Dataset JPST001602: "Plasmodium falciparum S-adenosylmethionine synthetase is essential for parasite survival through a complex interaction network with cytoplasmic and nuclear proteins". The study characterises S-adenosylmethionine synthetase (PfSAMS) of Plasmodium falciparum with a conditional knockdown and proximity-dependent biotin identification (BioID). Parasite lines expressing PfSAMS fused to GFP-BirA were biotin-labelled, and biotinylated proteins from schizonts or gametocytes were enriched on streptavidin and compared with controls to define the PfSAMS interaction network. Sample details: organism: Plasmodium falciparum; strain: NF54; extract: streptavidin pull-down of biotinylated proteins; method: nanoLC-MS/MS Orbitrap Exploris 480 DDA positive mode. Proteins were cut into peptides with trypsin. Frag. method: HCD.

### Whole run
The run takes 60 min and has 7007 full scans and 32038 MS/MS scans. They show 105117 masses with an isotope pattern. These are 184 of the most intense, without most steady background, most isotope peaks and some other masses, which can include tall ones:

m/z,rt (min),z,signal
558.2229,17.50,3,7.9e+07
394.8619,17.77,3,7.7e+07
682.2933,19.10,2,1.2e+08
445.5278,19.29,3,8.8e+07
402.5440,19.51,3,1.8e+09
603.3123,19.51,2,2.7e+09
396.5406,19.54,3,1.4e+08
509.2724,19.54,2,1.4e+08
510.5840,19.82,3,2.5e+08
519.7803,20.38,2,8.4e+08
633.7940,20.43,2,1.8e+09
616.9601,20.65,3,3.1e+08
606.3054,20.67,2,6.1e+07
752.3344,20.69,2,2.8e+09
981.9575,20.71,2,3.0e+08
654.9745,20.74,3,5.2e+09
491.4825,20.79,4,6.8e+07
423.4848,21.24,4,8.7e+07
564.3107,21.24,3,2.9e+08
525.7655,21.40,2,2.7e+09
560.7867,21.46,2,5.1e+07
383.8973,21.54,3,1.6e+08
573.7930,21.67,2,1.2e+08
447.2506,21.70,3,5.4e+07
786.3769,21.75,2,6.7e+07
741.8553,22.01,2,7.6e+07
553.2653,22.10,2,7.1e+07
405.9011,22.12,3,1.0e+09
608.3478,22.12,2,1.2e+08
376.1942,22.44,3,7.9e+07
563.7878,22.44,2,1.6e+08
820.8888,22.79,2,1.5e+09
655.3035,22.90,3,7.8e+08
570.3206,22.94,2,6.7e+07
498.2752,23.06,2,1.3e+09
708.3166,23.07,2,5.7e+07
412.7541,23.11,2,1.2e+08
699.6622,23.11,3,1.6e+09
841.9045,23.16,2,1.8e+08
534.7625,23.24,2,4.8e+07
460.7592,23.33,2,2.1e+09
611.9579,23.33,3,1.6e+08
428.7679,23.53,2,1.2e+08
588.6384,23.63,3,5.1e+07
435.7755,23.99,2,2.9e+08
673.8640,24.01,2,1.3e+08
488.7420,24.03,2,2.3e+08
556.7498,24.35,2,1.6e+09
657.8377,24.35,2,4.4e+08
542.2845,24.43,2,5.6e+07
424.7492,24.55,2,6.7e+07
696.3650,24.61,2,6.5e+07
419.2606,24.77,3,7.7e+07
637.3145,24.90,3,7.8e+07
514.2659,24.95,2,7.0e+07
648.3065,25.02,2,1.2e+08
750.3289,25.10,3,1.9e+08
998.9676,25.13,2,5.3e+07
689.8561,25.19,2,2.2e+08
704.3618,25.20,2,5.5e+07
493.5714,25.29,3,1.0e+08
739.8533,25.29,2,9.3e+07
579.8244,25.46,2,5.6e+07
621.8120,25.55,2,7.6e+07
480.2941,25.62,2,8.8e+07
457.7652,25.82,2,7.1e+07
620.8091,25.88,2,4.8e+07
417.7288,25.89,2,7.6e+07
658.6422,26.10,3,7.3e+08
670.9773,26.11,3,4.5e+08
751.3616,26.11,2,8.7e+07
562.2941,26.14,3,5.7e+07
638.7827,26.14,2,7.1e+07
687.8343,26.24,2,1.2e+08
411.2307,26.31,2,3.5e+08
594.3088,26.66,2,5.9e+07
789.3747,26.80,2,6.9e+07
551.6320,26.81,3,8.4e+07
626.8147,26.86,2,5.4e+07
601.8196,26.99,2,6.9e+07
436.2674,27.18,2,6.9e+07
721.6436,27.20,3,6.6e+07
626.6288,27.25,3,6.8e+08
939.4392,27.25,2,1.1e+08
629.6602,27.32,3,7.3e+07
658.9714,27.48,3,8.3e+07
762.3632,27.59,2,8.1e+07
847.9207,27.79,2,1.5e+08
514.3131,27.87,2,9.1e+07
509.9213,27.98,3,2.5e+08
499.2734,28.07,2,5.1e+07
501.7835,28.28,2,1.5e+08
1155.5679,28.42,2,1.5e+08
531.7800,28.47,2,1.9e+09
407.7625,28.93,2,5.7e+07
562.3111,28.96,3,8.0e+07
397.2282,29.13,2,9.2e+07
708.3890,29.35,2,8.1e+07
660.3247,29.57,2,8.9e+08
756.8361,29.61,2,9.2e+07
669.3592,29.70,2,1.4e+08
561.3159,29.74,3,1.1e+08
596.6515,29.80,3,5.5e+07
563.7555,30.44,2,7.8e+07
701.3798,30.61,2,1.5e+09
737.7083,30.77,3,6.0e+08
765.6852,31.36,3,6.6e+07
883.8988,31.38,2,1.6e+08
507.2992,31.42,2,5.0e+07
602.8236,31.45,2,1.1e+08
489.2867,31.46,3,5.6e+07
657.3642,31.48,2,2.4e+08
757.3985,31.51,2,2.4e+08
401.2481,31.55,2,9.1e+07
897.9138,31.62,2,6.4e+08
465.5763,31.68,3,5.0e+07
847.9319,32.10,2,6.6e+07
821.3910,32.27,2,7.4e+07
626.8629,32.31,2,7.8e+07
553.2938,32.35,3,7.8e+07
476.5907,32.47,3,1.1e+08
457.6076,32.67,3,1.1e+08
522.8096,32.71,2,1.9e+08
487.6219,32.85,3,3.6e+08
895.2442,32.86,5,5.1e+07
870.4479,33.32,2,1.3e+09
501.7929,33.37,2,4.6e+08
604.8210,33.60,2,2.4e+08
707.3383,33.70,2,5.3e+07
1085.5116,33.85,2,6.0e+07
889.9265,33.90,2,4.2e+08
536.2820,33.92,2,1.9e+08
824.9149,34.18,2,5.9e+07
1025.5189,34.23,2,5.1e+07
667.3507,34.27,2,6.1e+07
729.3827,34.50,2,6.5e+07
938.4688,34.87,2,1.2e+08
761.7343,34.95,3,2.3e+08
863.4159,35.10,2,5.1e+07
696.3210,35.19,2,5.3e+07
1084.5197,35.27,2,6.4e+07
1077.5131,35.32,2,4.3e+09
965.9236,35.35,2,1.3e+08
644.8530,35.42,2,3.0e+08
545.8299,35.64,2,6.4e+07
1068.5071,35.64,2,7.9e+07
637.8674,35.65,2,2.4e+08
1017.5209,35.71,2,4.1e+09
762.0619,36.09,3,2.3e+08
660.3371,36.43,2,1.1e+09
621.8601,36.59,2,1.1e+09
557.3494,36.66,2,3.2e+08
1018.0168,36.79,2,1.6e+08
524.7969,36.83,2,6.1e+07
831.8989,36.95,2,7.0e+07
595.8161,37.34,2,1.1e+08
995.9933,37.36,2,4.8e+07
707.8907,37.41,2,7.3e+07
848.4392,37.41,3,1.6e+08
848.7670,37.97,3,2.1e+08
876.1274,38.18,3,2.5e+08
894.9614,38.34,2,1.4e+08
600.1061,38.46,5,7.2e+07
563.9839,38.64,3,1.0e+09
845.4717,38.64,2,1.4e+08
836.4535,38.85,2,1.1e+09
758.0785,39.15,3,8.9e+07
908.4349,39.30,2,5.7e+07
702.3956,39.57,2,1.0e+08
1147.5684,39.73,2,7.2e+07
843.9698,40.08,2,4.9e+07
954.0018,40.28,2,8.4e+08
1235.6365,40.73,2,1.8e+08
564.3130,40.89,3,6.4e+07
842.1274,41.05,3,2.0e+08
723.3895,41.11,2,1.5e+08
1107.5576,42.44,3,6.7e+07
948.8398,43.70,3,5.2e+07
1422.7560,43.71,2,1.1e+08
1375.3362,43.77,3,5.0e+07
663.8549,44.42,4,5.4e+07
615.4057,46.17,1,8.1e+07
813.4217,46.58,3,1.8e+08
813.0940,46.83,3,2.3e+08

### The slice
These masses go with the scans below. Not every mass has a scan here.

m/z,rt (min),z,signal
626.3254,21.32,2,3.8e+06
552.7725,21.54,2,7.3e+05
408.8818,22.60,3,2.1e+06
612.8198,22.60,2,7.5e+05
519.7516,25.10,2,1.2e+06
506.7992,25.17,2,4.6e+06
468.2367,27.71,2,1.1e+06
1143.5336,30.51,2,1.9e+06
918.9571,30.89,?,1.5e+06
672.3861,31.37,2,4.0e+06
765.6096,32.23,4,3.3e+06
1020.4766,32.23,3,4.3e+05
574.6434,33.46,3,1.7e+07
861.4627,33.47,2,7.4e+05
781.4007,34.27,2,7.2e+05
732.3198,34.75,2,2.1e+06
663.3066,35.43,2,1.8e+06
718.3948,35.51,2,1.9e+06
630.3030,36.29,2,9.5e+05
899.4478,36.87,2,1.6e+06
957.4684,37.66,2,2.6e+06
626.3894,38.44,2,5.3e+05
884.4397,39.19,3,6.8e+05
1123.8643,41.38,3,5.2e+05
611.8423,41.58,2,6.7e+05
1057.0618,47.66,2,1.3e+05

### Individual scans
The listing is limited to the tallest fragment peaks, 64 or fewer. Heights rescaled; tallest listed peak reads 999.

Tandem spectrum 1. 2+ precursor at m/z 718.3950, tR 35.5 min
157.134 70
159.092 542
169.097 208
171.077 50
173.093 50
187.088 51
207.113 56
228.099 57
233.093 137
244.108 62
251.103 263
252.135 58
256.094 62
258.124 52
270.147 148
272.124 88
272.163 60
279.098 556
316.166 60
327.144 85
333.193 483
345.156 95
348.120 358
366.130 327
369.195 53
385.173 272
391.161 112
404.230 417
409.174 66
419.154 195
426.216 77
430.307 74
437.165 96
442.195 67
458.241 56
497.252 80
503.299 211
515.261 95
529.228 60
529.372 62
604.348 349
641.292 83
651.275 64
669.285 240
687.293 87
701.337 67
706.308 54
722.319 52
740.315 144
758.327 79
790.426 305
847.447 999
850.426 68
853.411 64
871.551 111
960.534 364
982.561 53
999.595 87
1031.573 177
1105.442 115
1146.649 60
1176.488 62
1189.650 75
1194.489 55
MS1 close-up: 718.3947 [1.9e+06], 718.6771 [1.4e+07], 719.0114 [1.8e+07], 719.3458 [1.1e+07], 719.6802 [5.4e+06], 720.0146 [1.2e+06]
Rank 1: TSTFQNEVVGLLK (0.90)
Identified fragments:
157.134 70 none
159.092 542 none
169.097 208 none
171.077 50 b(2)-H2O
173.093 50 none
187.088 51 none
207.113 56 none
228.099 57 none
233.093 137 none
244.108 62 none
251.103 263 none
252.135 58 none
256.094 62 none
258.124 52 none
270.147 148 none
272.124 88 b(3)-H2O
272.163 60 none
279.098 556 none
316.166 60 none
327.144 85 none
333.193 483 none
345.156 95 none
348.120 358 none
366.130 327 none
369.195 53 none
385.173 272 none
391.161 112 none
404.230 417 none
409.174 66 none
419.154 195 none
426.216 77 none
430.307 74 y(4)
437.165 96 none
442.195 67 none
458.241 56 none
497.252 80 none
503.299 211 none
515.261 95 none
529.228 60 none
529.372 62 y(5)
604.348 349 none
641.292 83 none
651.275 64 none
669.285 240 none
687.293 87 none
701.337 67 none
706.308 54 none
722.319 52 none
740.315 144 none
758.327 79 none
790.426 305 none
847.447 999 none
850.426 68 none
853.411 64 none
871.551 111 none
960.534 364 none
982.561 53 y(9)-NH3
999.595 87 y(9)
1031.573 177 none
1105.442 115 none
1146.649 60 y(10)
1176.488 62 none
1189.650 75 none
1194.489 55 none
Probably mixed in: YDSAPATDGSGTALGWTVAWK (3+), giving b(2) 279.10, y(2) 333.19, b(3) 366.13, y(3) 404.23, b(4) 437.17, y(4) 503.30, y(5) 604.35, b(7) 706.31, y(6) 790.43, y(7) 847.45, y(8) 960.53, y(9) 1031.57, b(13) 1194.49

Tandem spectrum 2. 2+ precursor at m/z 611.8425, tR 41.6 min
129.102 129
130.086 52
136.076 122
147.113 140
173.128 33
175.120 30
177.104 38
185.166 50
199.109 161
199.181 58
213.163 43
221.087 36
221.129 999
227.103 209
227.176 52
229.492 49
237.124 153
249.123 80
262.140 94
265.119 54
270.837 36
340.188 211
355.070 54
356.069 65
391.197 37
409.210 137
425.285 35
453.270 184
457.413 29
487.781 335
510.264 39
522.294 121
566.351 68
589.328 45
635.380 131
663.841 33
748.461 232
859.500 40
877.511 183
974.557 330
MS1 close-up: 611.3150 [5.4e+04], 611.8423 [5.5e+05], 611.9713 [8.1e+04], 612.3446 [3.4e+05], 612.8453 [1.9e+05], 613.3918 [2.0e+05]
Rank 1: TFPELLIFDK (0.99)
Identified fragments:
129.102 129 y(1)-H2O
130.086 52 y(1)-NH3
136.076 122 none
147.113 140 y(1)
173.128 33 none
175.120 30 none
177.104 38 none
185.166 50 none
199.109 161 int. PE-CO
199.181 58 int. LL-CO
213.163 43 none
221.087 36 none
221.129 999 a(2)
227.103 209 int. PE
227.176 52 int. LL
229.492 49 none
237.124 153 none
249.123 80 b(2)
262.140 94 y(2)
265.119 54 none
270.837 36 none
340.188 211 int. PEL
355.070 54 none
356.069 65 none
391.197 37 y(3)-H2O
409.210 137 y(3)
425.285 35 none
453.270 184 int. PELL
457.413 29 none
487.781 335 y(8)++
510.264 39 none
522.294 121 y(4)
566.351 68 none
589.328 45 none
635.380 131 y(5)
663.841 33 none
748.461 232 y(6)
859.500 40 y(7)-H2O
877.511 183 y(7)
974.557 330 y(8)

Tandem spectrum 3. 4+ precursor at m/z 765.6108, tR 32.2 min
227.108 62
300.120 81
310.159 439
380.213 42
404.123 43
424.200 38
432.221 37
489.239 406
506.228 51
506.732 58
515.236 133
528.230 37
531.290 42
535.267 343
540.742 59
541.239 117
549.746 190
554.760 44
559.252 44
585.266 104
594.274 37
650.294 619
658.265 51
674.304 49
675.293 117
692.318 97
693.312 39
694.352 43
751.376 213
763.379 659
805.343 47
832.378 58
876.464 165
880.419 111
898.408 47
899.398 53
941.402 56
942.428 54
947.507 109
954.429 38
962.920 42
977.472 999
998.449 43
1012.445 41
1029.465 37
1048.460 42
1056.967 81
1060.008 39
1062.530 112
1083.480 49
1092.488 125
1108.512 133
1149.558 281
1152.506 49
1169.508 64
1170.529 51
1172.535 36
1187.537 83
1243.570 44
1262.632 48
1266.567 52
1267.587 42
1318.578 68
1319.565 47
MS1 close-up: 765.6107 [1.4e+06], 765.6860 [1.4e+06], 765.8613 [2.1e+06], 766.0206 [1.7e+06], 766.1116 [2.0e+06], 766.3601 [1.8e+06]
Rank 1: TSESVNEGHPDKIC[Carbamidomethyl]DQISDAILDSC[Carbamidomethyl]LR (0.90)
Identified fragments:
227.108 62 none
300.120 81 b(3)-H2O
310.159 439 none
380.213 42 none
404.123 43 int. C[Carbamidomethyl]DQ
424.200 38 none
432.221 37 none
489.239 406 none
506.228 51 none
506.732 58 none
515.236 133 none
528.230 37 none
531.290 42 none
535.267 343 y(4)
540.742 59 none
541.239 117 none
549.746 190 none
554.760 44 none
559.252 44 none
585.266 104 none
594.274 37 none
650.294 619 y(5)
658.265 51 none
674.304 49 none
675.293 117 none
692.318 97 none
693.312 39 none
694.352 43 none
751.376 213 none
763.379 659 y(6)
805.343 47 none
832.378 58 none
876.464 165 y(7)
880.419 111 none
898.408 47 none
899.398 53 b(16)++
941.402 56 b(9)
942.428 54 none
947.507 109 y(8)
954.429 38 none
962.920 42 none
977.472 999 none
998.449 43 none
1012.445 41 none
1029.465 37 none
1048.460 42 b(19)-NH3++
1056.967 81 b(19)++
1060.008 39 y(18)++
1062.530 112 y(9)
1083.480 49 b(20)-H2O++
1092.488 125 b(20)++
1108.512 133 none
1149.558 281 y(10)
1152.506 49 none
1169.508 64 none
1170.529 51 none
1172.535 36 none
1187.537 83 none
1243.570 44 none
1262.632 48 y(11)
1266.567 52 none
1267.587 42 none
1318.578 68 none
1319.565 47 none

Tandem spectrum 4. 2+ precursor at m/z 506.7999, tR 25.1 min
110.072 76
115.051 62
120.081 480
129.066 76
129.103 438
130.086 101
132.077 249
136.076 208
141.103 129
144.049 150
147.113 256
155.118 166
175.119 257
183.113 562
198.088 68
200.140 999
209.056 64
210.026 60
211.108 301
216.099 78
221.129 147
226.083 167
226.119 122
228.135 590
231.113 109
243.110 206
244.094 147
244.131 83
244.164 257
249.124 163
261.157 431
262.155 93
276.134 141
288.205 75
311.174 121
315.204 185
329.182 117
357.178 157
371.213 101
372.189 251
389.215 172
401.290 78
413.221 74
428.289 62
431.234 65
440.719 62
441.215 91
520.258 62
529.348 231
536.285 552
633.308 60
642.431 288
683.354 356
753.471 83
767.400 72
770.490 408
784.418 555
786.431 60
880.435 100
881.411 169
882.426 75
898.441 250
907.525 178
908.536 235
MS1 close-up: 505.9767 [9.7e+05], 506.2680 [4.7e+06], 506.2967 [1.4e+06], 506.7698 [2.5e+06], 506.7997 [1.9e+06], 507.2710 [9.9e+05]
Rank 1: NQQIQLLR (0.90)
Identified fragments:
110.072 76 none
115.051 62 none
120.081 480 none
129.066 76 none
129.103 438 none
130.086 101 none
132.077 249 none
136.076 208 none
141.103 129 none
144.049 150 none
147.113 256 none
155.118 166 none
175.119 257 y(1)
183.113 562 none
198.088 68 none
200.140 999 none
209.056 64 none
210.026 60 none
211.108 301 none
216.099 78 none
221.129 147 none
226.083 167 b(2)-NH3
226.119 122 none
228.135 590 none
231.113 109 none
243.110 206 b(2)
244.094 147 none
244.131 83 none
244.164 257 none
249.124 163 none
261.157 431 none
262.155 93 none
276.134 141 none
288.205 75 y(2)
311.174 121 none
315.204 185 none
329.182 117 none
357.178 157 none
371.213 101 none
372.189 251 none
389.215 172 none
401.290 78 y(3)
413.221 74 none
428.289 62 none
431.234 65 none
440.719 62 none
441.215 91 none
520.258 62 none
529.348 231 y(4)
536.285 552 none
633.308 60 none
642.431 288 y(5)
683.354 356 none
753.471 83 y(6)-NH3
767.400 72 none
770.490 408 y(6)
784.418 555 none
786.431 60 none
880.435 100 none
881.411 169 none
882.426 75 none
898.441 250 none
907.525 178 none
908.536 235 none

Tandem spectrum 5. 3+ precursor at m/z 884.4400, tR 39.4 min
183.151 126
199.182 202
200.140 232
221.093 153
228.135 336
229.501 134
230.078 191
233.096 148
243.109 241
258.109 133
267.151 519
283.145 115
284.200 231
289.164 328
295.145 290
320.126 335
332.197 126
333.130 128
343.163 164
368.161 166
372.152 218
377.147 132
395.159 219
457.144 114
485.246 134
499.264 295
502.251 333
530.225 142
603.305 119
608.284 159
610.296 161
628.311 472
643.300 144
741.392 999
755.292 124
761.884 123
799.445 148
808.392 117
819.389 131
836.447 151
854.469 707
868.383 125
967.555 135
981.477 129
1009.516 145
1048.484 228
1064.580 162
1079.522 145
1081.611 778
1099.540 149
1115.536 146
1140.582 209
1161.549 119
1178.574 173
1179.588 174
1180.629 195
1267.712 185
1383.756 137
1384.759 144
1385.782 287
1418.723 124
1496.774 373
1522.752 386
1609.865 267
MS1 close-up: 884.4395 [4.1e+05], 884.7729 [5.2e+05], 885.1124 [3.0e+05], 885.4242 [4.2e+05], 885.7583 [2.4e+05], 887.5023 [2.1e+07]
Rank 1: SSYGYNQEILNDSVNLILENTHK (0.90)
Identified fragments:
183.151 126 none
199.182 202 none
200.140 232 none
221.093 153 none
228.135 336 none
229.501 134 none
230.078 191 none
233.096 148 none
243.109 241 none
258.109 133 none
267.151 519 none
283.145 115 none
284.200 231 none
289.164 328 none
295.145 290 none
320.126 335 b(3)-H2O
332.197 126 none
333.130 128 none
343.163 164 int. LND
368.161 166 none
372.152 218 int. NQE
377.147 132 b(4)-H2O
395.159 219 b(4)
457.144 114 none
485.246 134 none
499.264 295 y(4)
502.251 333 none
530.225 142 none
603.305 119 none
608.284 159 none
610.296 161 y(5)-H2O
628.311 472 y(5)
643.300 144 none
741.392 999 y(6)
755.292 124 none
761.884 123 none
799.445 148 none
808.392 117 none
819.389 131 none
836.447 151 none
854.469 707 y(7)
868.383 125 none
967.555 135 y(8)
981.477 129 none
1009.516 145 none
1048.484 228 none
1064.580 162 y(9)-NH3
1079.522 145 none
1081.611 778 y(9)
1099.540 149 none
1115.536 146 none
1140.582 209 none
1161.549 119 none
1178.574 173 none
1179.588 174 none
1180.629 195 none
1267.712 185 y(11)
1383.756 137 none
1384.759 144 none
1385.782 287 none
1418.723 124 none
1496.774 373 y(13)
1522.752 386 none
1609.865 267 y(14)

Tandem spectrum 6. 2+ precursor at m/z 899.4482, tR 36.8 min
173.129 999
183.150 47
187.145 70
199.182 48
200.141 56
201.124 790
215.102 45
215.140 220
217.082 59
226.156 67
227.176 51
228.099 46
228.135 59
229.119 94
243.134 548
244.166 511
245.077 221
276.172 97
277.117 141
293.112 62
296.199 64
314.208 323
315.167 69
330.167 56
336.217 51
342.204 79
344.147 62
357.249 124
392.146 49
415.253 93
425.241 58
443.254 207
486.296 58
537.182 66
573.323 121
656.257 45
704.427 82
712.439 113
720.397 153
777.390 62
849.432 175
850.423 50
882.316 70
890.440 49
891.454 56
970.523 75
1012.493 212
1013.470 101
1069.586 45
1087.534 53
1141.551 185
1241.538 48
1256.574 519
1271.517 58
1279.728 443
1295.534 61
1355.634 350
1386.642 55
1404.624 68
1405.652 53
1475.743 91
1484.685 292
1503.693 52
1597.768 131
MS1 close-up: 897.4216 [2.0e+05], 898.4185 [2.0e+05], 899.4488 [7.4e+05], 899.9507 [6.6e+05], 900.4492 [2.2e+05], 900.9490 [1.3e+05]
Rank 1: SILEVDEYEFSELPK (0.99)
Identified fragments:
173.129 999 a(2)
183.150 47 none
187.145 70 none
199.182 48 int. IL-CO
200.141 56 none
201.124 790 b(2)
215.102 45 int. VD
215.140 220 int. LE-CO
217.082 59 int. SE
226.156 67 y(2)-H2O
227.176 51 int. IL
228.099 46 none
228.135 59 none
229.119 94 int. EV
243.134 548 int. LE
244.166 511 y(2)
245.077 221 int. DE
276.172 97 none
277.117 141 int. EF
293.112 62 int. EY
296.199 64 b(3)-H2O
314.208 323 b(3)
315.167 69 none
330.167 56 int. SEL
336.217 51 none
342.204 79 int. LEV
344.147 62 int. EVD
357.249 124 y(3)
392.146 49 none
415.253 93 a(4)
425.241 58 b(4)-H2O
443.254 207 b(4)
486.296 58 y(4)
537.182 66 int. DEYE
573.323 121 y(5)
656.257 45 none
704.427 82 none
712.439 113 none
720.397 153 y(6)
777.390 62 none
849.432 175 y(7)
850.423 50 none
882.316 70 none
890.440 49 p-H2O++
891.454 56 none
970.523 75 none
1012.493 212 y(8)
1013.470 101 none
1069.586 45 none
1087.534 53 none
1141.551 185 y(9)
1241.538 48 none
1256.574 519 y(10)
1271.517 58 none
1279.728 443 none
1295.534 61 none
1355.634 350 y(11)
1386.642 55 none
1404.624 68 none
1405.652 53 none
1475.743 91 none
1484.685 292 y(12)
1503.693 52 none
1597.768 131 y(13)

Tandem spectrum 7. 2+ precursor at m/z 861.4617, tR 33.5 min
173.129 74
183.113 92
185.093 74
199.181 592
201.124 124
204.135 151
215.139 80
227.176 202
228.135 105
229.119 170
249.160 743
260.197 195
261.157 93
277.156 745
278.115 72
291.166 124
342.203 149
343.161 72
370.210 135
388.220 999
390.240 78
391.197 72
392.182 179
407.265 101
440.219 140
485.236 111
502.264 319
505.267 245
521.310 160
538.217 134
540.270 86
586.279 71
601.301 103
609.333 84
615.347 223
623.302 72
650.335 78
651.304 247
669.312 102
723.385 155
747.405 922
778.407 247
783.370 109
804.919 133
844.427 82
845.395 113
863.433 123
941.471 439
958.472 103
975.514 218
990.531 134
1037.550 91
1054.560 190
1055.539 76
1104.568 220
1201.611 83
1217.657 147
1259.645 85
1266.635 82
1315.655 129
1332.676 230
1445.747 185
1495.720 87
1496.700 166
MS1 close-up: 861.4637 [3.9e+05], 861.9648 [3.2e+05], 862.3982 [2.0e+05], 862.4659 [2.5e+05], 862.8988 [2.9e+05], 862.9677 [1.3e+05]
Rank 1: IYIDLNKDPENFLK (0.99)
Identified fragments:
173.129 74 none
183.113 92 none
185.093 74 none
199.181 592 none
201.124 124 int. ID-CO
204.135 151 none
215.139 80 none
227.176 202 none
228.135 105 int. LN
229.119 170 int. ID
249.160 743 a(2)
260.197 195 y(2)
261.157 93 none
277.156 745 b(2)
278.115 72 none
291.166 124 none
342.203 149 int. IDL
343.161 72 int. DLN
370.210 135 none
388.220 999 none
390.240 78 b(3)
391.197 72 none
392.182 179 int. YID
407.265 101 y(3)
440.219 140 none
485.236 111 none
502.264 319 none
505.267 245 b(4)
521.310 160 y(4)
538.217 134 none
540.270 86 none
586.279 71 none
601.301 103 b(10)++
609.333 84 y(10)++
615.347 223 none
623.302 72 none
650.335 78 none
651.304 247 none
669.312 102 none
723.385 155 y(12)++
747.405 922 y(6)
778.407 247 none
783.370 109 none
804.919 133 y(13)++
844.427 82 y(7)-H2O
845.395 113 y(7)-NH3
863.433 123 none
941.471 439 none
958.472 103 none
975.514 218 b(8)
990.531 134 y(8)
1037.550 91 none
1054.560 190 b(9)-H2O
1055.539 76 b(9)-NH3
1104.568 220 y(9)
1201.611 83 b(10)
1217.657 147 y(10)
1259.645 85 none
1266.635 82 none
1315.655 129 b(11)
1332.676 230 y(11)
1445.747 185 y(12)
1495.720 87 none
1496.700 166 none

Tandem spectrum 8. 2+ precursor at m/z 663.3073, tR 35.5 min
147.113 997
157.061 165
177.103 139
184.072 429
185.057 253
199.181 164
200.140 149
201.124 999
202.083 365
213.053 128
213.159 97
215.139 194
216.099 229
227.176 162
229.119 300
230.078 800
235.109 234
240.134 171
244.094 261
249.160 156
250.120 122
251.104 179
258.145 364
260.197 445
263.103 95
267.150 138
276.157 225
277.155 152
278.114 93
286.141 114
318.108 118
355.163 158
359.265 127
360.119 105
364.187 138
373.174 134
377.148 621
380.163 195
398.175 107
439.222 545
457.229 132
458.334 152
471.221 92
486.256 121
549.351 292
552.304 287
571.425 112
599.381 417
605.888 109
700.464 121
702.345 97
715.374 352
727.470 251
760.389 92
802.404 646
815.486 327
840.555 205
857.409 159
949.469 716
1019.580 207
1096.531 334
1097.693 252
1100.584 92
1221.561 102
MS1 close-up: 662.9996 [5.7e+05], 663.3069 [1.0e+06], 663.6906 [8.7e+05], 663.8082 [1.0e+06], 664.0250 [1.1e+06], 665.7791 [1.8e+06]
Rank 1: NDFFSYLYEK (0.99)
Identified fragments:
147.113 997 y(1)
157.061 165 none
177.103 139 none
184.072 429 none
185.057 253 none
199.181 164 none
200.140 149 none
201.124 999 none
202.083 365 a(2)
213.053 128 b(2)-NH3
213.159 97 none
215.139 194 none
216.099 229 none
227.176 162 none
229.119 300 none
230.078 800 b(2)
235.109 234 none
240.134 171 none
244.094 261 none
249.160 156 none
250.120 122 none
251.104 179 none
258.145 364 y(2)-H2O
260.197 445 none
263.103 95 none
267.150 138 none
276.157 225 y(2)
277.155 152 none
278.114 93 none
286.141 114 none
318.108 118 none
355.163 158 none
359.265 127 none
360.119 105 b(3)-NH3
364.187 138 int. SYL
373.174 134 none
377.148 621 b(3)
380.163 195 int. FSY-H2O
398.175 107 int. FSY
439.222 545 y(3)
457.229 132 none
458.334 152 none
471.221 92 none
486.256 121 none
549.351 292 none
552.304 287 y(4)
571.425 112 none
599.381 417 none
605.888 109 none
700.464 121 none
702.345 97 none
715.374 352 y(5)
727.470 251 none
760.389 92 none
802.404 646 y(6)
815.486 327 none
840.555 205 none
857.409 159 none
949.469 716 y(7)
1019.580 207 none
1096.531 334 y(8)
1097.693 252 none
1100.584 92 none
1221.561 102 none
Probably mixed in: DIGSLLKPEILK (2+), giving b(2) 229.12, y(2) 260.20, b(3) 286.14, b(4) 373.17, b(5) 486.26, y(5) 599.38, y(6) 727.47, y(7) 840.56, y(10) 1097.69

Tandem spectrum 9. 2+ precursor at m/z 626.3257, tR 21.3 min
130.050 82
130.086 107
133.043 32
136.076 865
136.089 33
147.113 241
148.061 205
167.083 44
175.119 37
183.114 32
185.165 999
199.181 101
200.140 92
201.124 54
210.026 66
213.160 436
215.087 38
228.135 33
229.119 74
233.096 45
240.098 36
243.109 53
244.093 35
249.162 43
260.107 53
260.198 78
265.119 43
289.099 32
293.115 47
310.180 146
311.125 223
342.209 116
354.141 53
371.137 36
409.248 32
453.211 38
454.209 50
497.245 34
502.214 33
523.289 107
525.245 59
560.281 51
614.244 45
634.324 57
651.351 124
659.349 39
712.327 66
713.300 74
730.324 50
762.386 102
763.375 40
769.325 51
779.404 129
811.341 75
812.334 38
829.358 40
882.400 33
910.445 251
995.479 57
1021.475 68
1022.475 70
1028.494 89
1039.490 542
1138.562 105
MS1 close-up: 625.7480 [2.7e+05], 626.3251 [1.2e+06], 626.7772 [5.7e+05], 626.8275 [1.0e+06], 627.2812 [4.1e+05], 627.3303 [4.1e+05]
Rank 1: IVEMQQNVYK (0.99)
Identified fragments:
130.050 82 none
130.086 107 y(1)-NH3
133.043 32 none
136.076 865 imm Y
136.089 33 none
147.113 241 y(1)
148.061 205 none
167.083 44 none
175.119 37 none
183.114 32 none
185.165 999 a(2)
199.181 101 none
200.140 92 none
201.124 54 int. VE-CO
210.026 66 none
213.160 436 b(2)
215.087 38 none
228.135 33 none
229.119 74 int. VE
233.096 45 none
240.098 36 none
243.109 53 int. QN
244.093 35 none
249.162 43 none
260.107 53 int. MQ
260.198 78 none
265.119 43 none
289.099 32 none
293.115 47 none
310.180 146 y(2)
311.125 223 none
342.209 116 b(3)
354.141 53 none
371.137 36 none
409.248 32 y(3)
453.211 38 none
454.209 50 none
497.245 34 none
502.214 33 none
523.289 107 y(4)
525.245 59 none
560.281 51 none
614.244 45 none
634.324 57 y(5)-NH3
651.351 124 y(5)
659.349 39 none
712.327 66 b(6)-NH3
713.300 74 none
730.324 50 none
762.386 102 y(6)-NH3
763.375 40 none
769.325 51 none
779.404 129 y(6)
811.341 75 none
812.334 38 none
829.358 40 none
882.400 33 none
910.445 251 y(7)
995.479 57 none
1021.475 68 y(8)-H2O
1022.475 70 y(8)-NH3
1028.494 89 none
1039.490 542 y(8)
1138.562 105 y(9)

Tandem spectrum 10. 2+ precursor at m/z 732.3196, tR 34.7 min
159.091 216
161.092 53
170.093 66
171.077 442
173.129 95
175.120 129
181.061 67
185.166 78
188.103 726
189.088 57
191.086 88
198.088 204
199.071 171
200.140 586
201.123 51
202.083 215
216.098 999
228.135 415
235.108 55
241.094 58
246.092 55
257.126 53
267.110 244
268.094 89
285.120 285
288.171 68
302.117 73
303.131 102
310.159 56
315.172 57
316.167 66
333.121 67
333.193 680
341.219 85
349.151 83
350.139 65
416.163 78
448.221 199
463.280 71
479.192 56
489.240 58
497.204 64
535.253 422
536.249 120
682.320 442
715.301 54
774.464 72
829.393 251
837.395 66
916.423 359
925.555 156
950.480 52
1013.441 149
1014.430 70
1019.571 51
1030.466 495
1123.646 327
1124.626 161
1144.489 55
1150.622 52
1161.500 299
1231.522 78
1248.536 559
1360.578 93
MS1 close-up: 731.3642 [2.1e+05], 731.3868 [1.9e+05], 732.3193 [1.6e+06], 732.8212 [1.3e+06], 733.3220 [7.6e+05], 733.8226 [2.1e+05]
Rank 1: NTSMNSFFSDWK (0.99)
Identified fragments:
159.091 216 imm W
161.092 53 int. TS-CO
170.093 66 none
171.077 442 int. TS-H2O
173.129 95 none
175.120 129 none
181.061 67 none
185.166 78 none
188.103 726 a(2)
189.088 57 int. TS
191.086 88 none
198.088 204 b(2)-H2O
199.071 171 b(2)-NH3
200.140 586 none
201.123 51 none
202.083 215 int. NS
216.098 999 b(2)
228.135 415 none
235.108 55 int. SF
241.094 58 none
246.092 55 int. MN
257.126 53 none
267.110 244 none
268.094 89 none
285.120 285 b(3)-H2O
288.171 68 none
302.117 73 int. DW
303.131 102 b(3)
310.159 56 none
315.172 57 none
316.167 66 y(2)-NH3
333.121 67 int. SMN
333.193 680 y(2)
341.219 85 none
349.151 83 int. NSF
350.139 65 none
416.163 78 b(4)-H2O
448.221 199 y(3)
463.280 71 none
479.192 56 none
489.240 58 none
497.204 64 int. FFSD
535.253 422 y(4)
536.249 120 none
682.320 442 y(5)
715.301 54 none
774.464 72 none
829.393 251 y(6)
837.395 66 none
916.423 359 y(7)
925.555 156 none
950.480 52 none
1013.441 149 y(8)-NH3
1014.430 70 none
1019.571 51 none
1030.466 495 y(8)
1123.646 327 none
1124.626 161 none
1144.489 55 y(9)-NH3
1150.622 52 none
1161.500 299 y(9)
1231.522 78 y(10)-NH3
1248.536 559 y(10)
1360.578 93 none

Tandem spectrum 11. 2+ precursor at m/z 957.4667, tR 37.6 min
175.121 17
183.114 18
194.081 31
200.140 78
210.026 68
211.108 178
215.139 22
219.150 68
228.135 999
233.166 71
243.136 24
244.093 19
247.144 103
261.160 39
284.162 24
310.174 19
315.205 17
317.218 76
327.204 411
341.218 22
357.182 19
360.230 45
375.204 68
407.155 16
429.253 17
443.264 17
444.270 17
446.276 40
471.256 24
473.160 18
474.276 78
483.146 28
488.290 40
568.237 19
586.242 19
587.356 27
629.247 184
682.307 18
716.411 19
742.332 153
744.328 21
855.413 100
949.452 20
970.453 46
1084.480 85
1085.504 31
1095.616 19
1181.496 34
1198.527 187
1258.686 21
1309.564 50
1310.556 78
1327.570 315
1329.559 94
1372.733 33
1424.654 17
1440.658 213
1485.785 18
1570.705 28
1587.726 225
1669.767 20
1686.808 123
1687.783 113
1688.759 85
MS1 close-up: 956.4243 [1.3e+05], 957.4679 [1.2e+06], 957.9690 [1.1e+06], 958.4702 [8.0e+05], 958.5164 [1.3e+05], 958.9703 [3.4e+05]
Rank 1: none found

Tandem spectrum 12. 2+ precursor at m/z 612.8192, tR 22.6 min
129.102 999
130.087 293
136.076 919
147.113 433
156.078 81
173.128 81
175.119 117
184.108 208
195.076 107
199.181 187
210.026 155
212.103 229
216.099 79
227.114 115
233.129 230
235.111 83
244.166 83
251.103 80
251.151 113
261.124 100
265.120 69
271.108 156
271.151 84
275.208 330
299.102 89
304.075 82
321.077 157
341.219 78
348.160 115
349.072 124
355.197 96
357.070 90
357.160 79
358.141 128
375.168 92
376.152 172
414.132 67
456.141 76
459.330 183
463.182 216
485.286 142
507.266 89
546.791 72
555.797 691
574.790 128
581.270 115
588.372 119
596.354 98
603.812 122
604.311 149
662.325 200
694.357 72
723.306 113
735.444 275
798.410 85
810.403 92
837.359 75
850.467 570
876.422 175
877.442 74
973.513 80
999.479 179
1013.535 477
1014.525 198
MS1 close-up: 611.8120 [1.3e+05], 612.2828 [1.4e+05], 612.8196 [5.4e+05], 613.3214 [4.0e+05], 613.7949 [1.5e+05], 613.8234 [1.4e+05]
Rank 1: NPYDFEAIKK (0.99)
Identified fragments:
129.102 999 y(1)-H2O
130.087 293 y(1)-NH3
136.076 919 imm Y
147.113 433 y(1)
156.078 81 none
173.128 81 none
175.119 117 none
184.108 208 a(2)
195.076 107 b(2)-NH3
199.181 187 none
210.026 155 none
212.103 229 b(2)
216.099 79 none
227.114 115 none
233.129 230 int. PY-CO
235.111 83 none
244.166 83 none
251.103 80 none
251.151 113 none
261.124 100 int. PY
265.120 69 none
271.108 156 none
271.151 84 none
275.208 330 y(2)
299.102 89 none
304.075 82 none
321.077 157 none
341.219 78 none
348.160 115 none
349.072 124 none
355.197 96 none
357.070 90 none
357.160 79 b(3)-H2O
358.141 128 b(3)-NH3
375.168 92 b(3)
376.152 172 int. PYD
414.132 67 none
456.141 76 none
459.330 183 y(4)
463.182 216 int. DFEA
485.286 142 none
507.266 89 y(8)++
546.791 72 y(9)-H2O++
555.797 691 y(9)++
574.790 128 none
581.270 115 none
588.372 119 y(5)
596.354 98 none
603.812 122 p-H2O++
604.311 149 p-NH3++
662.325 200 none
694.357 72 none
723.306 113 none
735.444 275 y(6)
798.410 85 none
810.403 92 none
837.359 75 none
850.467 570 y(7)
876.422 175 none
877.442 74 none
973.513 80 none
999.479 179 none
1013.535 477 y(8)
1014.525 198 none

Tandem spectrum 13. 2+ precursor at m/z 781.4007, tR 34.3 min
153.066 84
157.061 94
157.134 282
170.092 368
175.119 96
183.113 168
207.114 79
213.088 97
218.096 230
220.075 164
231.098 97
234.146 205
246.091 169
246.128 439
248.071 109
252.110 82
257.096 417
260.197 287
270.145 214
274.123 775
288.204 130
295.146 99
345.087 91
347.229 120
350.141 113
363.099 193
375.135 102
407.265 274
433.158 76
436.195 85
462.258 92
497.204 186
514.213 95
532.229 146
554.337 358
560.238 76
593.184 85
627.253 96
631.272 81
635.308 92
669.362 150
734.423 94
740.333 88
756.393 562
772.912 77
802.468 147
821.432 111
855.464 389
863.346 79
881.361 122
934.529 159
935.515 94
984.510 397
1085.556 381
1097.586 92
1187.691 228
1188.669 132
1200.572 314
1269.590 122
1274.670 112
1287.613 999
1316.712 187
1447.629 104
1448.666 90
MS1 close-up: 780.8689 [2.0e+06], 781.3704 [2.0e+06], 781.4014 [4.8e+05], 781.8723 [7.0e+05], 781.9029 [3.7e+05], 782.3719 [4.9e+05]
Rank 1: NMEGTNINLLDSIK (0.90)
Identified fragments:
153.066 84 none
157.061 94 none
157.134 282 none
170.092 368 none
175.119 96 none
183.113 168 none
207.114 79 none
213.088 97 none
218.096 230 a(2)
220.075 164 none
231.098 97 none
234.146 205 none
246.091 169 b(2)
246.128 439 none
248.071 109 none
252.110 82 none
257.096 417 none
260.197 287 y(2)
270.145 214 none
274.123 775 none
288.204 130 none
295.146 99 none
345.087 91 none
347.229 120 y(3)
350.141 113 none
363.099 193 none
375.135 102 b(3)
407.265 274 none
433.158 76 none
436.195 85 none
462.258 92 y(4)
497.204 186 none
514.213 95 none
532.229 146 none
554.337 358 none
560.238 76 none
593.184 85 none
627.253 96 none
631.272 81 none
635.308 92 none
669.362 150 none
734.423 94 none
740.333 88 none
756.393 562 none
772.912 77 none
802.468 147 y(7)
821.432 111 none
855.464 389 none
863.346 79 none
881.361 122 none
934.529 159 none
935.515 94 none
984.510 397 none
1085.556 381 none
1097.586 92 none
1187.691 228 none
1188.669 132 none
1200.572 314 none
1269.590 122 none
1274.670 112 none
1287.613 999 none
1316.712 187 y(12)
1447.629 104 none
1448.666 90 none
Probably mixed in: LC[Carbamidomethyl]SDTEVSDFFIK (2+), giving b(2) 274.12, y(3) 407.27, y(4) 554.34, y(5) 669.36, y(6) 756.39, y(7) 855.46, y(8) 984.51, y(9) 1085.56, y(11) 1287.61

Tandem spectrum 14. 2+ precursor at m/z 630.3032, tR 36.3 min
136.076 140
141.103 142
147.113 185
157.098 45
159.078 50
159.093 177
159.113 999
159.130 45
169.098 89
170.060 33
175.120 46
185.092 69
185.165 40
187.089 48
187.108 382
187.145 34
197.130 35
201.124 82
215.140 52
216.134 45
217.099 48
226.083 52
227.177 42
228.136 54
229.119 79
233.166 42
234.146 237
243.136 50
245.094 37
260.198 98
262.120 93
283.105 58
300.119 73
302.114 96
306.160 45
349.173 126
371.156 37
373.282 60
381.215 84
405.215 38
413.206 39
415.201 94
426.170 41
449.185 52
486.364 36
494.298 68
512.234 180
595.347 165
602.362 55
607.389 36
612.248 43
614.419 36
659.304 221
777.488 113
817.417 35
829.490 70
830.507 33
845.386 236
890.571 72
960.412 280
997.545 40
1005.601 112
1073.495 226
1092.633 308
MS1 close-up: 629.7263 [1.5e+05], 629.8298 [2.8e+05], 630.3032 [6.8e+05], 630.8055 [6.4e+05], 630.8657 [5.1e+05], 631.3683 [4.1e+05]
Rank 1: SVIDWFYDSK (0.99)
Identified fragments:
136.076 140 imm Y
141.103 142 none
147.113 185 y(1)
157.098 45 none
159.078 50 none
159.093 177 imm W
159.113 999 a(2)
159.130 45 none
169.098 89 b(2)-H2O
170.060 33 none
175.120 46 none
185.092 69 none
185.165 40 none
187.089 48 none
187.108 382 b(2)
187.145 34 none
197.130 35 none
201.124 82 int. ID-CO
215.140 52 none
216.134 45 y(2)-H2O
217.099 48 none
226.083 52 none
227.177 42 none
228.136 54 none
229.119 79 int. ID
233.166 42 none
234.146 237 y(2)
243.136 50 none
245.094 37 none
260.198 98 none
262.120 93 none
283.105 58 none
300.119 73 none
302.114 96 int. DW
306.160 45 none
349.173 126 y(3)
371.156 37 none
373.282 60 none
381.215 84 none
405.215 38 none
413.206 39 none
415.201 94 int. IDW
426.170 41 int. FYD
449.185 52 int. DWF
486.364 36 none
494.298 68 none
512.234 180 y(4)
595.347 165 none
602.362 55 none
607.389 36 none
612.248 43 int. DWFY
614.419 36 none
659.304 221 y(5)
777.488 113 none
817.417 35 none
829.490 70 none
830.507 33 none
845.386 236 y(6)
890.571 72 none
960.412 280 y(7)
997.545 40 none
1005.601 112 none
1073.495 226 y(8)
1092.633 308 none

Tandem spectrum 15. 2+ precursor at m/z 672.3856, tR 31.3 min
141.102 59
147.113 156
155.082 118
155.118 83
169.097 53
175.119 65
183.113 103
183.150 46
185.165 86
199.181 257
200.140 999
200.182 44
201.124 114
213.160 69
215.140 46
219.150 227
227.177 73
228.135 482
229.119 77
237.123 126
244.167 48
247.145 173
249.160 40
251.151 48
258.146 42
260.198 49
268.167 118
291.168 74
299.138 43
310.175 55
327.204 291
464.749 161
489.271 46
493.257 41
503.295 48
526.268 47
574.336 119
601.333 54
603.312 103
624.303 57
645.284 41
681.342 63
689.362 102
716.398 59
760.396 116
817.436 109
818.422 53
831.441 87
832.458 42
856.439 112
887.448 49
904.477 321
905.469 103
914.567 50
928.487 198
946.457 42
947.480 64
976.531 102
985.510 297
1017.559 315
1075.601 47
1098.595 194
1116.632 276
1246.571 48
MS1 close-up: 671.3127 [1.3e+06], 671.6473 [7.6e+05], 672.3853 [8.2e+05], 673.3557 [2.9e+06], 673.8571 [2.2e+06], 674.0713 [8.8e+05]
Rank 1: NIVLSTLNNDIK (0.99)
Identified fragments:
141.102 59 none
147.113 156 y(1)
155.082 118 none
155.118 83 none
169.097 53 none
175.119 65 none
183.113 103 int. LS-H2O
183.150 46 none
185.165 86 int. IV-CO
199.181 257 none
200.140 999 a(2)
200.182 44 none
201.124 114 int. LS
213.160 69 int. IV
215.140 46 int. TL
219.150 227 none
227.177 73 none
228.135 482 b(2)
229.119 77 int. DI
237.123 126 none
244.167 48 none
247.145 173 none
249.160 40 none
251.151 48 none
258.146 42 none
260.198 49 y(2)
268.167 118 none
291.168 74 none
299.138 43 none
310.175 55 b(3)-NH3
327.204 291 b(3)
464.749 161 none
489.271 46 y(4)
493.257 41 none
503.295 48 none
526.268 47 none
574.336 119 none
601.333 54 none
603.312 103 y(5)
624.303 57 none
645.284 41 none
681.342 63 none
689.362 102 none
716.398 59 y(6)
760.396 116 none
817.436 109 none
818.422 53 none
831.441 87 none
832.458 42 none
856.439 112 none
887.448 49 y(8)-NH3
904.477 321 y(8)
905.469 103 none
914.567 50 none
928.487 198 none
946.457 42 none
947.480 64 none
976.531 102 none
985.510 297 none
1017.559 315 y(9)
1075.601 47 none
1098.595 194 none
1116.632 276 y(10)
1246.571 48 none

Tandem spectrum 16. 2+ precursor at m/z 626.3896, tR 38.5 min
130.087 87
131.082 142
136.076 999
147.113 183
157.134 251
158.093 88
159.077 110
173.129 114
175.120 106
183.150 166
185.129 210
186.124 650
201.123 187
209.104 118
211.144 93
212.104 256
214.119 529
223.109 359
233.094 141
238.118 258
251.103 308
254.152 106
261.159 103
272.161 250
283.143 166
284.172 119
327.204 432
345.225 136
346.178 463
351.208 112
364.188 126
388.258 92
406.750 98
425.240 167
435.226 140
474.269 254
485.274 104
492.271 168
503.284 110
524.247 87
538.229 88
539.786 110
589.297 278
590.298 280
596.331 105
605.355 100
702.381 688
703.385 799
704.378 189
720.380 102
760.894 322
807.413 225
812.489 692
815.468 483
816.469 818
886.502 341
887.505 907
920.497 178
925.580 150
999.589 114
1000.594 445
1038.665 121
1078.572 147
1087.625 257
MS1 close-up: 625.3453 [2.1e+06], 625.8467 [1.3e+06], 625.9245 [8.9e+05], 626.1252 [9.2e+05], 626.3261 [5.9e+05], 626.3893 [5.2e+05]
Rank 1: NVLLPIVDLQK (0.99)
Identified fragments:
130.087 87 y(1)-NH3
131.082 142 none
136.076 999 none
147.113 183 y(1)
157.134 251 none
158.093 88 none
159.077 110 none
173.129 114 none
175.120 106 none
183.150 166 none
185.129 210 none
186.124 650 a(2)
201.123 187 none
209.104 118 none
211.144 93 none
212.104 256 none
214.119 529 b(2)
223.109 359 none
233.094 141 none
238.118 258 none
251.103 308 none
254.152 106 none
261.159 103 none
272.161 250 none
283.143 166 none
284.172 119 none
327.204 432 b(3)
345.225 136 none
346.178 463 none
351.208 112 none
364.188 126 none
388.258 92 y(3)
406.750 98 y(7)++
425.240 167 none
435.226 140 none
474.269 254 none
485.274 104 y(4)-H2O
492.271 168 none
503.284 110 y(4)
524.247 87 none
538.229 88 none
539.786 110 none
589.297 278 none
590.298 280 none
596.331 105 none
605.355 100 none
702.381 688 none
703.385 799 none
704.378 189 none
720.380 102 none
760.894 322 none
807.413 225 none
812.489 692 y(7)
815.468 483 none
816.469 818 none
886.502 341 none
887.505 907 none
920.497 178 none
925.580 150 y(8)
999.589 114 none
1000.594 445 none
1038.665 121 y(9)
1078.572 147 none
1087.625 257 none
Probably mixed in: YSLAILDELGR (2+), giving y(1) 175.12, b(2) 251.10, y(3) 345.23, b(3) 364.19, b(4) 435.23, y(4) 474.27, y(5) 589.30, y(6) 702.38, y(7) 815.47, y(8) 886.50, y(9) 999.59

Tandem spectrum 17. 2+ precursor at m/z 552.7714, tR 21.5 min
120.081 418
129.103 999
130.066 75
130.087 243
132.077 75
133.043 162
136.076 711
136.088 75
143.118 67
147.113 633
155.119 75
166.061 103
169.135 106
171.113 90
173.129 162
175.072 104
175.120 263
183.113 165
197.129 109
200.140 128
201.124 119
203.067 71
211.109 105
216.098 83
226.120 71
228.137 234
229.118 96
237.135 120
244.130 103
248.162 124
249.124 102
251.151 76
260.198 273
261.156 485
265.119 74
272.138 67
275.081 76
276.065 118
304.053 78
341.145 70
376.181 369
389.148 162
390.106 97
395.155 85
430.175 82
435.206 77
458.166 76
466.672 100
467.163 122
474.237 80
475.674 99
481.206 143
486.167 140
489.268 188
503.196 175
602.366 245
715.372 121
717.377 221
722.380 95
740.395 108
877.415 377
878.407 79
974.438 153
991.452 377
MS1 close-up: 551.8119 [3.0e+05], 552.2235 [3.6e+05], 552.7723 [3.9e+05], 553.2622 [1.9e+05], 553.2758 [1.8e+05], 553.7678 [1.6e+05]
Rank 1: INC[Carbamidomethyl]DLIDNK (0.99)
Identified fragments:
120.081 418 none
129.103 999 y(1)-H2O
130.066 75 none
130.087 243 y(1)-NH3
132.077 75 none
133.043 162 imm C(cam)
136.076 711 none
136.088 75 none
143.118 67 none
147.113 633 y(1)
155.119 75 none
166.061 103 none
169.135 106 none
171.113 90 none
173.129 162 none
175.072 104 none
175.120 263 none
183.113 165 none
197.129 109 none
200.140 128 a(2)
201.124 119 none
203.067 71 none
211.109 105 b(2)-NH3
216.098 83 none
226.120 71 none
228.137 234 b(2)
229.118 96 none
237.135 120 none
244.130 103 y(2)-NH3
248.162 124 none
249.124 102 none
251.151 76 none
260.198 273 none
261.156 485 y(2)
265.119 74 none
272.138 67 none
275.081 76 none
276.065 118 none
304.053 78 none
341.145 70 none
376.181 369 y(3)
389.148 162 int. C[Carbamidomethyl]DL
390.106 97 int. NC[Carbamidomethyl]D
395.155 85 none
430.175 82 none
435.206 77 none
458.166 76 none
466.672 100 none
467.163 122 none
474.237 80 none
475.674 99 none
481.206 143 none
486.167 140 b(4)-NH3
489.268 188 y(4)
503.196 175 b(4)
602.366 245 none
715.372 121 none
717.377 221 y(6)
722.380 95 none
740.395 108 none
877.415 377 y(7)
878.407 79 none
974.438 153 y(8)-NH3
991.452 377 y(8)

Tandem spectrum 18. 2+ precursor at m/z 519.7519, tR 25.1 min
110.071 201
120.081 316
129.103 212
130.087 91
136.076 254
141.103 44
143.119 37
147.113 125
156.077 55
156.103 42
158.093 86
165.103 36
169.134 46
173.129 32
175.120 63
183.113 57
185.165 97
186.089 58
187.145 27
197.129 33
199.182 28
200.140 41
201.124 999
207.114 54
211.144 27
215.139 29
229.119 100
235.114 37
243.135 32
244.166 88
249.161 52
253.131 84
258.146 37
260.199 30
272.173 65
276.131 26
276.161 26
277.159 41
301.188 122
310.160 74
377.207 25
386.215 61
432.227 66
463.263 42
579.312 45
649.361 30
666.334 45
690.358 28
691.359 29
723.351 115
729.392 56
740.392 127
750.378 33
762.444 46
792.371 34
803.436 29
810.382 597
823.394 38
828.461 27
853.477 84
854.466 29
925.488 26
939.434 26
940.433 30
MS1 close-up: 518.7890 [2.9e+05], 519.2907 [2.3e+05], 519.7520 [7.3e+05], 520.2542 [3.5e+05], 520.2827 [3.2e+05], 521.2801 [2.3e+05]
Rank 1: DISGSFMGPK (0.99)
Identified fragments:
110.071 201 none
120.081 316 imm F
129.103 212 y(1)-H2O
130.087 91 y(1)-NH3
136.076 254 none
141.103 44 none
143.119 37 none
147.113 125 y(1)
156.077 55 none
156.103 42 none
158.093 86 none
165.103 36 none
169.134 46 none
173.129 32 none
175.120 63 none
183.113 57 none
185.165 97 none
186.089 58 none
187.145 27 none
197.129 33 none
199.182 28 none
200.140 41 none
201.124 999 a(2)
207.114 54 none
211.144 27 none
215.139 29 none
229.119 100 b(2)
235.114 37 none
243.135 32 none
244.166 88 y(2)
249.161 52 none
253.131 84 none
258.146 37 int. ISG
260.199 30 none
272.173 65 none
276.131 26 none
276.161 26 none
277.159 41 none
301.188 122 y(3)
310.160 74 none
377.207 25 none
386.215 61 none
432.227 66 y(4)
463.263 42 none
579.312 45 none
649.361 30 none
666.334 45 y(6)
690.358 28 none
691.359 29 none
723.351 115 y(7)
729.392 56 none
740.392 127 none
750.378 33 none
762.444 46 none
792.371 34 y(8)-H2O
803.436 29 none
810.382 597 y(8)
823.394 38 none
828.461 27 none
853.477 84 none
854.466 29 none
925.488 26 none
939.434 26 none
940.433 30 none

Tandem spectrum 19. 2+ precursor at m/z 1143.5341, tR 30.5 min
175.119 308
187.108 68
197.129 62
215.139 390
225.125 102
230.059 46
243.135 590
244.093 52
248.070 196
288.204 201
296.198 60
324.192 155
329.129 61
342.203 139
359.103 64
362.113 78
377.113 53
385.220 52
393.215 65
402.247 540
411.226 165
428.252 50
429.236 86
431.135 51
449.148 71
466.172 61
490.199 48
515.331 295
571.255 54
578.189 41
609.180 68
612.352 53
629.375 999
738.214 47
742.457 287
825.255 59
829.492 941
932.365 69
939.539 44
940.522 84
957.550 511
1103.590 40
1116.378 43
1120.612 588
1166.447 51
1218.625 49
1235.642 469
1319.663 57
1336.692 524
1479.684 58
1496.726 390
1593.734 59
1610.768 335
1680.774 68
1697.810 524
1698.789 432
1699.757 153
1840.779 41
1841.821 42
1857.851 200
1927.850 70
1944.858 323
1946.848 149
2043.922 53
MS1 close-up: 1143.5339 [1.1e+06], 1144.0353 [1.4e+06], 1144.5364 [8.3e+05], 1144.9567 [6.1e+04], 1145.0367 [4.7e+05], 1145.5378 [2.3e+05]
Rank 1: ELVSC[Carbamidomethyl]SNC[Carbamidomethyl]TDYQSINLNIR (0.99)
Identified fragments:
175.119 308 y(1)
187.108 68 int. VS
197.129 62 none
215.139 390 a(2)
225.125 102 b(2)-H2O
230.059 46 int. SC[Carbamidomethyl]-H2O
243.135 590 b(2)
244.093 52 none
248.070 196 int. SC[Carbamidomethyl]
288.204 201 y(2)
296.198 60 none
324.192 155 b(3)-H2O
329.129 61 none
342.203 139 b(3)
359.103 64 int. C[Carbamidomethyl]TD-H2O
362.113 78 int. C[Carbamidomethyl]SN
377.113 53 int. C[Carbamidomethyl]TD
385.220 52 y(3)-NH3
393.215 65 none
402.247 540 y(3)
411.226 165 b(4)-H2O
428.252 50 int. SINL
429.236 86 b(4)
431.135 51 none
449.148 71 int. SC[Carbamidomethyl]SN
466.172 61 none
490.199 48 none
515.331 295 y(4)
571.255 54 b(5)-H2O
578.189 41 none
609.180 68 none
612.352 53 y(5)-NH3
629.375 999 y(5)
738.214 47 none
742.457 287 y(6)
825.255 59 none
829.492 941 y(7)
932.365 69 b(8)-H2O
939.539 44 y(8)-H2O
940.522 84 y(8)-NH3
957.550 511 y(8)
1103.590 40 y(9)-NH3
1116.378 43 none
1120.612 588 y(9)
1166.447 51 b(10)
1218.625 49 y(10)-NH3
1235.642 469 y(10)
1319.663 57 y(11)-NH3
1336.692 524 y(11)
1479.684 58 y(12)-NH3
1496.726 390 y(12)
1593.734 59 y(13)-NH3
1610.768 335 y(13)
1680.774 68 y(14)-NH3
1697.810 524 y(14)
1698.789 432 none
1699.757 153 none
1840.779 41 none
1841.821 42 none
1857.851 200 none
1927.850 70 none
1944.858 323 y(16)
1946.848 149 none
2043.922 53 y(17)

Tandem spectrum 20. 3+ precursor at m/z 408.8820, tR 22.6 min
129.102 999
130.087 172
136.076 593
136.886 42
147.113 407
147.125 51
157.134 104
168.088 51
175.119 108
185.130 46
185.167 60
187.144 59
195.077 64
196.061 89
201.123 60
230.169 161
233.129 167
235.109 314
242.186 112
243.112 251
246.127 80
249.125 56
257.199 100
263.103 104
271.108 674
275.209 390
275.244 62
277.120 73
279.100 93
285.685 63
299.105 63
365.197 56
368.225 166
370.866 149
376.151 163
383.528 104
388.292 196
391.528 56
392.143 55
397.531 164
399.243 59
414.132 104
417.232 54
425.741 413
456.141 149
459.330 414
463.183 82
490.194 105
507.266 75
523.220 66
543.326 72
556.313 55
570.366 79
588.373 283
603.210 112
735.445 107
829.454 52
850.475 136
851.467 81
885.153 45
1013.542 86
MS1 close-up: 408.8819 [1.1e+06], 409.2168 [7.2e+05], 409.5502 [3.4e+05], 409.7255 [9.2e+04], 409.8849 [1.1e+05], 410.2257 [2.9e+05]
The same neutral mass as scan 12, at another charge and at about the same time. The peaks in common include scan 12's y(1), y(2), y(4), y(5), y(6), y(7), y(8) and y(8)++.
Rank 1: NPYDFEAIKK (0.99)
Identified fragments:
129.102 999 y(1)-H2O
130.087 172 y(1)-NH3
136.076 593 imm Y
136.886 42 none
147.113 407 y(1)
147.125 51 none
157.134 104 int. AI-CO
168.088 51 none
175.119 108 none
185.130 46 int. AI
185.167 60 none
187.144 59 none
195.077 64 b(2)-NH3
196.061 89 none
201.123 60 none
230.169 161 y(4)++
233.129 167 none
235.109 314 int. DF-CO
242.186 112 int. IK
243.112 251 none
246.127 80 none
249.125 56 int. FE-CO
257.199 100 y(2)-H2O
263.103 104 int. DF
271.108 674 none
275.209 390 y(2)
275.244 62 none
277.120 73 int. FE
279.100 93 int. YD
285.685 63 y(5)-H2O++
299.105 63 none
365.197 56 none
368.225 166 y(6)++
370.866 149 y(9)+++
376.151 163 int. PYD
383.528 104 none
388.292 196 y(3)
391.528 56 none
392.143 55 none
397.531 164 none
399.243 59 none
414.132 104 none
417.232 54 none
425.741 413 y(7)++
456.141 149 none
459.330 414 y(4)
463.183 82 int. DFEA
490.194 105 b(4)
507.266 75 y(8)++
523.220 66 int. PYDF
543.326 72 none
556.313 55 none
570.366 79 y(5)-H2O
588.373 283 y(5)
603.210 112 none
735.445 107 y(6)
829.454 52 none
850.475 136 y(7)
851.467 81 none
885.153 45 none
1013.542 86 y(8)

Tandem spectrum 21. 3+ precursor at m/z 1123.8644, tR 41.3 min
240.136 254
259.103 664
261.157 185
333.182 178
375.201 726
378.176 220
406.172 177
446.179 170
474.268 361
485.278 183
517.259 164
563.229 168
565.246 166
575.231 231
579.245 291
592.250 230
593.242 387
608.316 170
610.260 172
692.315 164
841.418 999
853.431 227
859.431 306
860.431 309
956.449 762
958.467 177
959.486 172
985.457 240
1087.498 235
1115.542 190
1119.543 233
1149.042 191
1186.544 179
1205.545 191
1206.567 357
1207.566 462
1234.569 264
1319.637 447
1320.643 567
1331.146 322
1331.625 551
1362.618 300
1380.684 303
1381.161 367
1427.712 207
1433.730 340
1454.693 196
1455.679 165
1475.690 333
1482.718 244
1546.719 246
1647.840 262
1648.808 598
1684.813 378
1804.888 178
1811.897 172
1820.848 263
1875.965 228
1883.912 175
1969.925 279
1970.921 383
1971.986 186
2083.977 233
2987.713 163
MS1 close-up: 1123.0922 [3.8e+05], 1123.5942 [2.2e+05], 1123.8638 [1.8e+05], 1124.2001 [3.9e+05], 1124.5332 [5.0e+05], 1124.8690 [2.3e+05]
Rank 1: NSGFGFVSYDNVISAQHAIQFMN[Deamidated]GYFVNNK (0.99)
Identified fragments:
240.136 254 none
259.103 664 b(3)
261.157 185 y(2)
333.182 178 none
375.201 726 y(3)
378.176 220 a(4)
406.172 177 b(4)
446.179 170 none
474.268 361 y(4)
485.278 183 none
517.259 164 none
563.229 168 none
565.246 166 none
575.231 231 none
579.245 291 none
592.250 230 b(6)-H2O
593.242 387 b(6)-NH3
608.316 170 none
610.260 172 b(6)
692.315 164 b(7)-NH3
841.418 999 y(7)
853.431 227 none
859.431 306 none
860.431 309 none
956.449 762 y(8)
958.467 177 none
959.486 172 none
985.457 240 y(17)++
1087.498 235 y(9)
1115.542 190 none
1119.543 233 none
1149.042 191 none
1186.544 179 none
1205.545 191 none
1206.567 357 none
1207.566 462 b(22)++
1234.569 264 y(10)
1319.637 447 none
1320.643 567 none
1331.146 322 y(23)++
1331.625 551 none
1362.618 300 y(11)
1380.684 303 y(24)++
1381.161 367 none
1427.712 207 none
1433.730 340 none
1454.693 196 none
1455.679 165 none
1475.690 333 y(12)
1482.718 244 y(26)++
1546.719 246 y(13)
1647.840 262 none
1648.808 598 none
1684.813 378 none
1804.888 178 none
1811.897 172 none
1820.848 263 none
1875.965 228 none
1883.912 175 none
1969.925 279 y(17)
1970.921 383 y(17) M+1
1971.986 186 none
2083.977 233 none
2987.713 163 none

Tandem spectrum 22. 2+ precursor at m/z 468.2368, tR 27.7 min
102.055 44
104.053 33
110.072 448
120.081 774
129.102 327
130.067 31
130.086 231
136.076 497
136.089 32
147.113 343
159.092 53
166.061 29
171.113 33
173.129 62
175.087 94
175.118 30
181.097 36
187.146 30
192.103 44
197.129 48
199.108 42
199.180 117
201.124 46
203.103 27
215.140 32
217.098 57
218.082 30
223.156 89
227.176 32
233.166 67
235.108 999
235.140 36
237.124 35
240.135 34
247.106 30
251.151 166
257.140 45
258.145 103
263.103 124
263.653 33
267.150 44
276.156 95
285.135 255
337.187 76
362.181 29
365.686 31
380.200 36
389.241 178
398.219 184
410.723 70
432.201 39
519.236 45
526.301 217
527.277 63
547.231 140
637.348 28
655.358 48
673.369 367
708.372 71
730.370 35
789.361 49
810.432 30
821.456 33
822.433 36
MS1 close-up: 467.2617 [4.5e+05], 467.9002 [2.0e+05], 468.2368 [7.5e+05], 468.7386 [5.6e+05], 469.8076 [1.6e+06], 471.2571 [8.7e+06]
Rank 1: DFFHIEK (0.99)
Identified fragments:
102.055 44 imm E
104.053 33 none
110.072 448 imm H
120.081 774 imm F
129.102 327 y(1)-H2O
130.067 31 none
130.086 231 y(1)-NH3
136.076 497 none
136.089 32 none
147.113 343 y(1)
159.092 53 none
166.061 29 none
171.113 33 none
173.129 62 none
175.087 94 none
175.118 30 none
181.097 36 none
187.146 30 none
192.103 44 none
197.129 48 none
199.108 42 none
199.180 117 none
201.124 46 none
203.103 27 none
215.140 32 none
217.098 57 none
218.082 30 none
223.156 89 int. HI-CO
227.176 32 none
233.166 67 none
235.108 999 a(2)
235.140 36 none
237.124 35 none
240.135 34 none
247.106 30 none
251.151 166 int. HI
257.140 45 int. FH-CO
258.145 103 y(2)-H2O
263.103 124 b(2)
263.653 33 y(4)++
267.150 44 none
276.156 95 y(2)
285.135 255 int. FH
337.187 76 y(5)++
362.181 29 none
365.686 31 none
380.200 36 none
389.241 178 y(3)
398.219 184 int. FHI
410.723 70 y(6)++
432.201 39 int. FFH
519.236 45 a(4)
526.301 217 y(4)
527.277 63 none
547.231 140 b(4)
637.348 28 none
655.358 48 y(5)-H2O
673.369 367 y(5)
708.372 71 none
730.370 35 none
789.361 49 b(6)
810.432 30 none
821.456 33 none
822.433 36 none

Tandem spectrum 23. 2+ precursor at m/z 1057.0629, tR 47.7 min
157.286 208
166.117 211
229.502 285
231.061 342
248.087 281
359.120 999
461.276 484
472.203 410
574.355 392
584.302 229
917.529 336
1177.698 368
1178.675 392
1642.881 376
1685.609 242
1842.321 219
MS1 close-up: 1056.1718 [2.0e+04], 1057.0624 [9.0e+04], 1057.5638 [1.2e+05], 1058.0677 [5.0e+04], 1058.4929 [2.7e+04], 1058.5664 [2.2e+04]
Rank 1: DDQIYTSLFIETIISVQK (0.90)
Identified fragments:
157.286 208 none
166.117 211 none
229.502 285 none
231.061 342 b(2)
248.087 281 none
359.120 999 b(3)
461.276 484 y(4)
472.203 410 b(4)
574.355 392 y(5)
584.302 229 none
917.529 336 y(8)
1177.698 368 none
1178.675 392 none
1642.881 376 none
1685.609 242 none
1842.321 219 none

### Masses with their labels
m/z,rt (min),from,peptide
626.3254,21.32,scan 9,IVEMQQNVYK
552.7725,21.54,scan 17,INC[Carbamidomethyl]DLIDNK
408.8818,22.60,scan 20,NPYDFEAIKK
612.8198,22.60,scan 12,NPYDFEAIKK
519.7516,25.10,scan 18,DISGSFMGPK
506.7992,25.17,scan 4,NQQIQLLR
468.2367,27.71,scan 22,DFFHIEK
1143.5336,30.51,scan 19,ELVSC[Carbamidomethyl]SNC[Carbamidomethyl]TDYQSINLNIR
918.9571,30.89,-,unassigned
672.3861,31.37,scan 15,NIVLSTLNNDIK
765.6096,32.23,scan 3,TSESVNEGHPDKIC[Carbamidomethyl]DQISDAILDSC[Carbamidomethyl]LR
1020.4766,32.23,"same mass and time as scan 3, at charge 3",TSESVNEGHPDKIC[Carbamidomethyl]DQISDAILDSC[Carbamidomethyl]LR
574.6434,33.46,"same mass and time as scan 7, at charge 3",IYIDLNKDPENFLK
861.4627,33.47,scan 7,IYIDLNKDPENFLK
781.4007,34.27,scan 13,NMEGTNINLLDSIK
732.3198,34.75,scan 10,NTSMNSFFSDWK
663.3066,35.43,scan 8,NDFFSYLYEK
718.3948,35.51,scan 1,TSTFQNEVVGLLK
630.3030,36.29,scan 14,SVIDWFYDSK
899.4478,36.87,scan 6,SILEVDEYEFSELPK
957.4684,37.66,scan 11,unassigned
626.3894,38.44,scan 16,NVLLPIVDLQK
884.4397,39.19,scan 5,SSYGYNQEILNDSVNLILENTHK
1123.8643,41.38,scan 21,NSGFGFVSYDNVISAQHAIQFMN[Deamidated]GYFVNNK
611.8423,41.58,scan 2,TFPELLIFDK
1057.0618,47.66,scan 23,DDQIYTSLFIETIISVQK